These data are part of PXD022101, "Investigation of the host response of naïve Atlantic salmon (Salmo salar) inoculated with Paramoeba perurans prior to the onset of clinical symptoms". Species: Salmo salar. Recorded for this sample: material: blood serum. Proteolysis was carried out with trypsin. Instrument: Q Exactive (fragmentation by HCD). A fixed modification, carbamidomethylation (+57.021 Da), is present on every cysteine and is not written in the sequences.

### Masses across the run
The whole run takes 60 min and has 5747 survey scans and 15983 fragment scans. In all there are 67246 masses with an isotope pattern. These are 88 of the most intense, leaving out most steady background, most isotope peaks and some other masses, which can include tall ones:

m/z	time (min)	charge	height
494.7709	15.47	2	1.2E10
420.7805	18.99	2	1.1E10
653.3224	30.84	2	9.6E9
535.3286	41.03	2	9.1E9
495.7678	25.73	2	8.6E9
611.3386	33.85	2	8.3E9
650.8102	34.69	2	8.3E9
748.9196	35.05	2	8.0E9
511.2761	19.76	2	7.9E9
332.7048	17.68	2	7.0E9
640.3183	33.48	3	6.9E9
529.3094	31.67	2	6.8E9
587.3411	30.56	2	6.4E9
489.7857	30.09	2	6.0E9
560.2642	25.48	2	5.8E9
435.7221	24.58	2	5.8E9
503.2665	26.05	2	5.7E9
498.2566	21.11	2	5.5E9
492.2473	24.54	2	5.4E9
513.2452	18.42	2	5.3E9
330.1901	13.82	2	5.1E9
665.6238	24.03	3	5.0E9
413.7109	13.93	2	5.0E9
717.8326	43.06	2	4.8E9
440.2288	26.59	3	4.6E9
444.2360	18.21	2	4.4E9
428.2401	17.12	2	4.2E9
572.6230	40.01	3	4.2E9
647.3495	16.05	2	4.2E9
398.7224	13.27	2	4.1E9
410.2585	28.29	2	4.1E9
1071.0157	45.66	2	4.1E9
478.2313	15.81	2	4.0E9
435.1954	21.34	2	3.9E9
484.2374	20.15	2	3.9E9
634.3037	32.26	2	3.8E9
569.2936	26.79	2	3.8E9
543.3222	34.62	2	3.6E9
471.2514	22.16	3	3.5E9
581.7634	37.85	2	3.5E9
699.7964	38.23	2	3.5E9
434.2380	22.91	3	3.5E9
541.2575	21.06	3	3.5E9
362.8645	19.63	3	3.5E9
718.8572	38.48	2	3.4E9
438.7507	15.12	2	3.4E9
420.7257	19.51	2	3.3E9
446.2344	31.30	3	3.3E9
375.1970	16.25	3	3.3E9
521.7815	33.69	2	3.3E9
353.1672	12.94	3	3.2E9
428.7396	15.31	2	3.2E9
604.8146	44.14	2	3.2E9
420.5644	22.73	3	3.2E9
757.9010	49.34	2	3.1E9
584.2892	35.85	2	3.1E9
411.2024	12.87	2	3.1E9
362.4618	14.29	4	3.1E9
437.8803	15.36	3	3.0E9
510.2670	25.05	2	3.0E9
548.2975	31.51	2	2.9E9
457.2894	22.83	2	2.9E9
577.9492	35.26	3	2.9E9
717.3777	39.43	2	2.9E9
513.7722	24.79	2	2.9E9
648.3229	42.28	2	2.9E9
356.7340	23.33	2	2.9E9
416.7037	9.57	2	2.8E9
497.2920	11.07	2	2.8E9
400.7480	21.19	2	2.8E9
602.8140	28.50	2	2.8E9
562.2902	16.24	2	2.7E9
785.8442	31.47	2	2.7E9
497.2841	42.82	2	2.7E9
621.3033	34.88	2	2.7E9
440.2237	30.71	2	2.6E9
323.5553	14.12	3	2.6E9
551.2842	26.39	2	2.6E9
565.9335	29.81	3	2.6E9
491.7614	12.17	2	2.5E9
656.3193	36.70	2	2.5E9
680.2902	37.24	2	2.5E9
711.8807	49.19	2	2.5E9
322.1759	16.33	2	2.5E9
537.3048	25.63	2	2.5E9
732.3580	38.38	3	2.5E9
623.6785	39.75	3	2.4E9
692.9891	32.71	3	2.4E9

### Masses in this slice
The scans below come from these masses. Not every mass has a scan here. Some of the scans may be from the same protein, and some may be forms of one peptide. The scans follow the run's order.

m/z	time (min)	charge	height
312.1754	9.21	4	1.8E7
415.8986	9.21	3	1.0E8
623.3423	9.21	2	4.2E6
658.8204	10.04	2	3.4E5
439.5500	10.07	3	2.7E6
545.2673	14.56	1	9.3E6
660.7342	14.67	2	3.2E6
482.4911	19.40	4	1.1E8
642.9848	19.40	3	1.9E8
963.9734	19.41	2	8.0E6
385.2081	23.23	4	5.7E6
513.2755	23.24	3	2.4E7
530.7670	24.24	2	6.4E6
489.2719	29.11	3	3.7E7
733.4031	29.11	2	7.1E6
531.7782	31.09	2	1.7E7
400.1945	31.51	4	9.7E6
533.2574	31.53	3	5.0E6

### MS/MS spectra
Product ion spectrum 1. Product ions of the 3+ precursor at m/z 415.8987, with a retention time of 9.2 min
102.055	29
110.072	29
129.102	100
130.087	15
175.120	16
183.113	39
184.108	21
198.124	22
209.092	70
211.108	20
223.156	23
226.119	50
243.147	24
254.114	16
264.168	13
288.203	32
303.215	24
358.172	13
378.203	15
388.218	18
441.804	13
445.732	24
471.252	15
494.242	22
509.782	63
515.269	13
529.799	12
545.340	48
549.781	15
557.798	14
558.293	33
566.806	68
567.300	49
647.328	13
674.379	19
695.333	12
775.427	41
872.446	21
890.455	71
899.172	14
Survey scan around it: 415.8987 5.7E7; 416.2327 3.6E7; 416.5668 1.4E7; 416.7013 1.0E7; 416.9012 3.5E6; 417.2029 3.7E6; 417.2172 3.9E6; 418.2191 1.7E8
What each peak is: {"y2+ +RK": 303.215, "y4+ +EI": 545.340, "y5+ +E": 674.379, "y6+ +T": 775.427, "y6++": 388.218, "y7+ +D": 890.455, "y7++": 445.732, "y8++ +K": 509.782, "y9++ +N": 566.806, "y9+++": 378.203, "b4+": 471.252, "y1-H2O+": 129.102, "y1-NH3+": 130.087, "y4-H2O++": 264.168, "y7-H2O+": 872.446, "y9-H2O++": 557.798, "y9-NH3++": 558.293, "b2-NH3+": 211.108, "internal NK": 243.147, "internal NKD": 358.172, "imm. E": 102.055}
Best match: LNKDTEEIRK, probability 0.99
Source protein: a variant or close relative of Apolipoprotein Eb (apoeb, A0A1S3N6Y0)

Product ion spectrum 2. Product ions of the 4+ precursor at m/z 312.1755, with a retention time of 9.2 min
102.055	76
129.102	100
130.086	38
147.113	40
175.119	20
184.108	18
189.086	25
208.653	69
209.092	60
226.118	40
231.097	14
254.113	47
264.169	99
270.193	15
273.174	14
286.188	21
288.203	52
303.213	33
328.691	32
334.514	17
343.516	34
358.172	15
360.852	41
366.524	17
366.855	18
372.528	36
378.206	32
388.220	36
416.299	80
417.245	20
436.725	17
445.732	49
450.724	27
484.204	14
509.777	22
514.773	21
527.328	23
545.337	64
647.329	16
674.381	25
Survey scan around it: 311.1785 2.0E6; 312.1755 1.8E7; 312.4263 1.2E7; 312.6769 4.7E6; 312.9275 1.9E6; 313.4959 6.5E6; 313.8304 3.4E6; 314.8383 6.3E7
Same neutral mass as scan 1, in a different charge state and at about the same time. Recurring here: scan 1's y2+, y4+, y5+, y6++, y7++, y8++ and y9+++.
What each peak is: {"y1+ +K": 147.113, "y2+ +R": 303.213, "y3+ +I": 416.299, "y3++": 208.653, "y4+ +E": 545.337, "y4++": 273.174, "y5+ +E": 674.381, "y6++ +T": 388.220, "y7++ +D": 445.732, "y8++ +K": 509.777, "y9+++ +N": 378.206, "y1-H2O+": 129.102, "y1-NH3+": 130.086, "y2-NH3+": 286.188, "y4-H2O+": 527.328, "y4-H2O++": 264.169, "y5-H2O++": 328.691, "y7-H2O++": 436.725, "internal TE": 231.097, "internal IR": 270.193, "internal NKD": 358.172, "imm. E": 102.055}
Best match: LNKDTEEIRK, probability 0.99
Source protein: a variant or close relative of Apolipoprotein Eb (apoeb, A0A1S3N6Y0)

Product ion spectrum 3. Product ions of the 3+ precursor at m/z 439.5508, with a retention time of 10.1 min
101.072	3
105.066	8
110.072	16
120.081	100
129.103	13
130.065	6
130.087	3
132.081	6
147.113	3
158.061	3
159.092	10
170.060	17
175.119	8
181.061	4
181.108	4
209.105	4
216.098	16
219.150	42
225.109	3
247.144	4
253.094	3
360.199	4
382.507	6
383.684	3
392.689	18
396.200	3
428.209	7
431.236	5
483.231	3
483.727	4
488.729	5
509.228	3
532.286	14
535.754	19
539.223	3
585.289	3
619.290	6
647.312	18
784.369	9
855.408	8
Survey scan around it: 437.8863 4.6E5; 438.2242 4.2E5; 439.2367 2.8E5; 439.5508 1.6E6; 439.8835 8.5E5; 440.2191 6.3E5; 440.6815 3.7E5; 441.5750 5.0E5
What each peak is: {"y1+ +R": 175.119, "y3+ +GQ": 360.199, "y4+ +A": 431.236, "y5+ +T": 532.286, "y6+ +D": 647.312, "y7+ +H": 784.369, "y7++": 392.689, "y8+ +A": 855.408, "y8++": 428.209, "y10++ +SQ": 535.754, "y11++ +V": 585.289, "b2+ +FV": 247.144, "y7-H2O++": 383.684, "y9-H2O++": 483.231, "y9-NH3++": 483.727, "a2+": 219.150, "internal AH-CO": 181.108, "internal AH": 209.105, "internal SQ": 216.098, "internal HD": 253.094, "imm. Q": 101.072, "imm. H": 110.072, "imm. F": 120.081}
Best match: FVSQAHDTAGQR, probability 0.99
Source protein: a variant or close relative of Apolipoprotein Eb (apoeb, A0A1S3N6Y0)

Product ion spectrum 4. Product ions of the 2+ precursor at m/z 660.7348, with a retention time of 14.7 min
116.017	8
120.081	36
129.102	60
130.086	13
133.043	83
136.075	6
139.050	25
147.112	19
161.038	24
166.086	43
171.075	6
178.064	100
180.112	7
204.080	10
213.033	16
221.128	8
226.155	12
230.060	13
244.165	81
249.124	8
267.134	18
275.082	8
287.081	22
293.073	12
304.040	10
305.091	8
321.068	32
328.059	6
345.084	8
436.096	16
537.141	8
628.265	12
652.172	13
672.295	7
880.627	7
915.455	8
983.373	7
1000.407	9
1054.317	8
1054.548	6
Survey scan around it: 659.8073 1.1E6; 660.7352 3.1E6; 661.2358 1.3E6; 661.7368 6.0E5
What each peak is: {"y1+ +F": 166.086, "y2+ +T": 267.134, "y8+": 1000.407, "b2+ +CC": 321.068, "b3+ +D": 436.096, "b4+ +T": 537.141, "b5+ +D": 652.172, "y2-H2O+": 249.124, "y8-NH3+": 983.373, "a1+": 133.043, "a2+": 293.073, "imm. F": 120.081}
Best match: CCDTDKCNTF, probability 0.99
Source protein: CD59 glycoprotein (ly97.3, A0A1S3QTX5)

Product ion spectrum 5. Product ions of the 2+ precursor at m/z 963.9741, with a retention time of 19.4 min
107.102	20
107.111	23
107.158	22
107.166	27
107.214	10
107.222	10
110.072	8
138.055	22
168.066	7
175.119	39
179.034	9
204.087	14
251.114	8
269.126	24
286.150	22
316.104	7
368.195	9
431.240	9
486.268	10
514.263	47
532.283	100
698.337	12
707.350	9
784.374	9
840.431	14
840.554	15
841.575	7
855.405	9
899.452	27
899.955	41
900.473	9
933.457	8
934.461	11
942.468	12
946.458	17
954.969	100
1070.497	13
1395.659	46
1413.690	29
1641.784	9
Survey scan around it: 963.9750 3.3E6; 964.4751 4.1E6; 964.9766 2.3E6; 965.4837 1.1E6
Compared with scan 3, this peptide measures about 610.30 Da heavier. The peaks in common include scan 3's y1+, y4+, y5+, y7+ and y8+.
What each peak is: {"y1+ +R": 175.119, "y4+ +AGQ": 431.240, "y5+ +T": 532.283, "y7+ +HD": 784.374, "y8+ +A": 855.405, "y10+ +SQ": 1070.497, "y13+ +PFV": 1413.690, "y13++": 707.350, "y15+ +VE": 1641.784, "y16++ +R": 899.452, "b2+ +ER": 286.150, "b4+ +VE": 514.263, "b12+": 1395.659, "b12++": 698.337, "b2-NH3+": 269.126, "b3-NH3+": 368.195, "b7-NH3+": 840.431, "a4+": 486.268, "p-H2O++": 954.969, "imm. H": 110.072, "y16++ isotope": 899.955}
Best match: ERVEPFVSQAHDTAGQR, probability 0.99
Source protein: a variant or close relative of Apolipoprotein Eb (apoeb, A0A1S3N6Y0)

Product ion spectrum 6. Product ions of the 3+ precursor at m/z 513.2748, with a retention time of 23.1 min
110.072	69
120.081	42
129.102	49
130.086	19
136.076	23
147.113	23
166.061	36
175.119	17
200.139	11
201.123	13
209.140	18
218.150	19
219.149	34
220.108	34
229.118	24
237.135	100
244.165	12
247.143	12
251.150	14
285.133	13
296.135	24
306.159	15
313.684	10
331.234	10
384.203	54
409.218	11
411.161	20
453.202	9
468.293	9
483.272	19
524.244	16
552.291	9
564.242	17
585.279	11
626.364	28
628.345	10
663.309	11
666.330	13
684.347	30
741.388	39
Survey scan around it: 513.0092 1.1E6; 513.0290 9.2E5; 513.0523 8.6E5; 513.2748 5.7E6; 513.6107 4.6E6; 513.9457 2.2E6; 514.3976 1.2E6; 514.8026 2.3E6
What each peak is: {"y1+ +K": 147.113, "y2+ +A": 218.150, "y3+ +I": 331.234, "y4+ +H": 468.293, "y6+ +GT": 626.364, "y6++": 313.684, "y7+ +D": 741.388, "b2+ +VH": 237.135, "b3+ +F": 384.203, "b4+ +V": 483.272, "b6+ +SN": 684.347, "y1-H2O+": 129.102, "y1-NH3+": 130.086, "y2-H2O+": 200.139, "y2-NH3+": 201.123, "b5-H2O+": 552.291, "b6-H2O+": 666.330, "a2+": 209.140, "internal FV-CO": 219.149, "internal ID": 229.118, "internal FV": 247.143, "internal HI": 251.150, "internal HF": 285.133, "internal GTH": 296.135, "internal GTHI": 409.218, "internal DGTH": 411.161, "imm. H": 110.072, "imm. F": 120.081}
Best match: VHFVSNIDGTHIAK, probability 0.99
Source protein: Glucose-6-phosphate isomerase (LOC106587569, A0A1S3PV75)

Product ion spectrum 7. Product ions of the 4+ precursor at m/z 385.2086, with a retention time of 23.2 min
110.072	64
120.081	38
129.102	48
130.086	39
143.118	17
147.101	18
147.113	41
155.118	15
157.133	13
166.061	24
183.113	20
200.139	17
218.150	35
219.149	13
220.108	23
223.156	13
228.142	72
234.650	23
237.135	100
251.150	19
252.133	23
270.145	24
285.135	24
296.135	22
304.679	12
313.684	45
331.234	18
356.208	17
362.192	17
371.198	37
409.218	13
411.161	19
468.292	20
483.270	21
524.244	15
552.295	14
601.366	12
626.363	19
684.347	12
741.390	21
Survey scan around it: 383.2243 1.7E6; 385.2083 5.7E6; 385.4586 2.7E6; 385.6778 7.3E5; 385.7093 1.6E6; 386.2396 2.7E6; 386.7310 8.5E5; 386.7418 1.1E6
Same neutral mass as scan 6, in a different charge state and at about the same time. The peaks in common include scan 6's b6+, y1+, y2+, y3+, y4+, y6+, y6++ and y7+.
What each peak is: {"y1+ +K": 147.113, "y2+ +A": 218.150, "y3+ +I": 331.234, "y4+ +H": 468.292, "y4++": 234.650, "y6+ +GT": 626.363, "y6++": 313.684, "y7+ +D": 741.390, "y7++": 371.198, "b2+ +VH": 237.135, "b4+ +FV": 483.270, "b6+ +SN": 684.347, "y1-H2O+": 129.102, "y1-NH3+": 130.086, "y2-H2O+": 200.139, "y6-H2O++": 304.679, "y7-H2O++": 362.192, "b5-H2O+": 552.295, "a3+": 356.208, "internal HI-CO": 223.156, "internal HI": 251.150, "internal HF": 285.135, "internal GTH": 296.135, "internal GTHI": 409.218, "internal DGTH": 411.161, "imm. H": 110.072, "imm. F": 120.081}
Best match: VHFVSNIDGTHIAK, probability 0.99
Source protein: Glucose-6-phosphate isomerase (LOC106587569, A0A1S3PV75)

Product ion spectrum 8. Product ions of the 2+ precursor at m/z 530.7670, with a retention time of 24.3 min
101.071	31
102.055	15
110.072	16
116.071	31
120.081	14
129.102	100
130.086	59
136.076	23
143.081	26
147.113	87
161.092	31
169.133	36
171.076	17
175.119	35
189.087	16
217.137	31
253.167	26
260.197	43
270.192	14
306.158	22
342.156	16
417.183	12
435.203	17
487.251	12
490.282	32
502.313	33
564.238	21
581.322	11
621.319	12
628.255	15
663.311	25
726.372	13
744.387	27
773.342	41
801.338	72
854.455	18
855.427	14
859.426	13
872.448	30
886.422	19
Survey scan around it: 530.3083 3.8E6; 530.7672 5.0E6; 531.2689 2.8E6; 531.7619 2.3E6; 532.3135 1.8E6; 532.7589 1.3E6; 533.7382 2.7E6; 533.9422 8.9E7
What each peak is: {"y1+ +K": 147.113, "y2+ +L": 260.197, "y5+ +LGE(na)": 581.322, "y6+ +Y": 744.387, "y7+ +Q": 872.448, "y8++ +T": 487.251, "b2+ +ST": 189.087, "b7+": 801.338, "y1-H2O+": 129.102, "y1-NH3+": 130.086, "y6-H2O+": 726.372, "y7-NH3+": 855.427, "b2-H2O+": 171.076, "a2+": 161.092, "a7+": 773.342, "imm. Q": 101.071, "imm. Y": 136.076}
Best match: STQYLGELK with a sodium ion in place of a proton (+21.982 Da); the site is not settled, probability 0.90
Source protein: a variant or close relative of Apolipoprotein Eb (apoeb, A0A1S3N6Y0)

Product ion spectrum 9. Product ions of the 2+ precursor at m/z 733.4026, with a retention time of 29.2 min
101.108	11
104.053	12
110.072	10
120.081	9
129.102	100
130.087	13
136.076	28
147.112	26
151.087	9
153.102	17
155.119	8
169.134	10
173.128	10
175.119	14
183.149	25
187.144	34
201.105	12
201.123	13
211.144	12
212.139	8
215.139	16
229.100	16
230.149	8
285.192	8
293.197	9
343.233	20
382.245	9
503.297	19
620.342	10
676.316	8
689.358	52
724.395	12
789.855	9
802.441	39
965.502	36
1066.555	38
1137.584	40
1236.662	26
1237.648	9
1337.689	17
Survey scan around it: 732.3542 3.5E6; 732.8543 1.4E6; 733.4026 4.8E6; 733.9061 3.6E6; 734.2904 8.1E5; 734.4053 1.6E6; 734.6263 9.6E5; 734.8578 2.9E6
What each peak is: {"y1+ +R": 175.119, "y4+ +IQS": 503.297, "y6+ +GE": 689.358, "y7+ +L": 802.441, "y8+ +Y": 965.502, "y9+ +T": 1066.555, "y10+ +A": 1137.584, "y11+ +V": 1236.662, "y12+ +T": 1337.689, "b2+ +KT": 230.149, "b2-H2O+": 212.139, "b4-H2O+": 382.245, "a1+": 101.108, "p-H2O++": 724.395, "internal TV-CO": 173.128, "internal TV": 201.123, "imm. Y": 136.076}
Best match: KTVATYLGEIQSR, probability 0.99
Source protein: a variant or close relative of Apolipoprotein Eb (apoeb, A0A1S3N6Y0)

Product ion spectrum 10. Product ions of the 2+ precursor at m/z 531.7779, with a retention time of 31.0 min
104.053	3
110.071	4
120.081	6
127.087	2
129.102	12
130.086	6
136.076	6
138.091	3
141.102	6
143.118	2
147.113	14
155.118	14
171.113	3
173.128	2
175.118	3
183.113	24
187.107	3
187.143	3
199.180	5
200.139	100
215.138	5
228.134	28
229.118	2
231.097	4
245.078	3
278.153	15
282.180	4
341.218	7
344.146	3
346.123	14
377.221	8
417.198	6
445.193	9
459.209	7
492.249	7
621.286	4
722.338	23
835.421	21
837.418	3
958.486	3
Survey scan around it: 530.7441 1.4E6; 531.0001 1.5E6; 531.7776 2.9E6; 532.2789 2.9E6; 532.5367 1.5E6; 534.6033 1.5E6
What each peak is: {"y1+ +K": 147.113, "y2+ +M": 278.153, "y3+ +V": 377.221, "y4+ +D": 492.249, "y5+ +E": 621.286, "y6+ +T": 722.338, "y7+ +I": 835.421, "b2+ +NL": 228.134, "b3+ +I": 341.218, "y1-H2O+": 129.102, "y1-NH3+": 130.086, "a2+": 200.139, "internal IT-CO": 187.143, "internal IT": 215.138, "internal TE": 231.097, "internal ED": 245.078, "internal EDV": 344.146, "internal TED": 346.123, "internal TEDV": 445.193, "internal ITED": 459.209, "imm. M": 104.053}
Best match: NLITEDVMK, probability 0.99
Source protein: Glucose-6-phosphate isomerase (LOC106587569, A0A1S3PV75)

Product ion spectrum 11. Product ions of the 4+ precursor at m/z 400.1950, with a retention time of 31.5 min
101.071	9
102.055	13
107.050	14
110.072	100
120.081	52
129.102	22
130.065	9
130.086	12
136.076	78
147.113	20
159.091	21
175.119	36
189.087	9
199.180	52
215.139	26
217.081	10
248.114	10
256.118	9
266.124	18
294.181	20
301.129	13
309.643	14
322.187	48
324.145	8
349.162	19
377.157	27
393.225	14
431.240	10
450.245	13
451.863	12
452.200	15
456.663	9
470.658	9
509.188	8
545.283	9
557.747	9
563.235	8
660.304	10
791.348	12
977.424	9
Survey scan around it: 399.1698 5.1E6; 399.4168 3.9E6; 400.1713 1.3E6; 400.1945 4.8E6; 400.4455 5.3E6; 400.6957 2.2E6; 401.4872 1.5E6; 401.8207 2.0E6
What each peak is: {"y1+ +K": 147.113, "y2+ +F": 294.181, "y3+ +H": 431.240, "y4+ +N": 545.283, "y5+ +D": 660.304, "y6+ +M": 791.348, "y7+ +W": 977.424, "y8++ +H": 557.747, "y1-H2O+": 129.102, "y1-NH3+": 130.086, "a2+": 199.180, "internal GAH": 266.124, "internal HW": 324.145, "internal GAHW": 452.200, "imm. E": 102.055, "imm. H": 110.072, "imm. F": 120.081, "imm. W": 159.091}
Best match: LLEGAHWMDNHFK, probability 0.99
Source protein: Glucose-6-phosphate isomerase (LOC106587569, A0A1S3PV75)

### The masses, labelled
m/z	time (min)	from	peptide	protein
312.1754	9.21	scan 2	LNKDTEEIRK	a variant or close relative of apoeb
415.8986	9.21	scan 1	LNKDTEEIRK	a variant or close relative of apoeb
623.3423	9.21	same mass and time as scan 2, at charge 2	LNKDTEEIRK	a variant or close relative of apoeb
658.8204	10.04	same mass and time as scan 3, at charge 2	FVSQAHDTAGQR	a variant or close relative of apoeb
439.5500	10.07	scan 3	FVSQAHDTAGQR	a variant or close relative of apoeb
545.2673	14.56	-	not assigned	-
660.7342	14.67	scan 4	CCDTDKCNTF	ly97.3
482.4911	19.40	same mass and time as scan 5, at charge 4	ERVEPFVSQAHDTAGQR	a variant or close relative of apoeb
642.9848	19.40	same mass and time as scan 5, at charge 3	ERVEPFVSQAHDTAGQR	a variant or close relative of apoeb
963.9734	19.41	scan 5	ERVEPFVSQAHDTAGQR	a variant or close relative of apoeb
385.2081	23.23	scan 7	VHFVSNIDGTHIAK	Glucose-6-phosphate isomerase (A0A1S3PV75)
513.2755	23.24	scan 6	VHFVSNIDGTHIAK	Glucose-6-phosphate isomerase (A0A1S3PV75)
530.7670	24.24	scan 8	STQYLGELK and a sodium ion in place of a proton (+21.982 Da), position not fixed by the fragments	a variant or close relative of apoeb
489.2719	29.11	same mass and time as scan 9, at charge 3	KTVATYLGEIQSR	a variant or close relative of apoeb
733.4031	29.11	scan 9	KTVATYLGEIQSR	a variant or close relative of apoeb
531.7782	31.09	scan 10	NLITEDVMK	Glucose-6-phosphate isomerase (A0A1S3PV75)
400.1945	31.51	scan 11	LLEGAHWMDNHFK	Glucose-6-phosphate isomerase (A0A1S3PV75)
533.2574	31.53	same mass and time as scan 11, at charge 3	LLEGAHWMDNHFK	Glucose-6-phosphate isomerase (A0A1S3PV75)

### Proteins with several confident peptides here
- Scans 1, 2, 3, 5, 8 and 9: 5 peptides of Apolipoprotein Eb (apoeb, A0A1S3N6Y0) or of its close relatives.
- Scans 6, 7, 10 and 11: 3 peptides of Glucose-6-phosphate isomerase (LOC106587569, A0A1S3PV75). These scans cover residues 57-65, 180-193 and 295-307 of its 553 residues.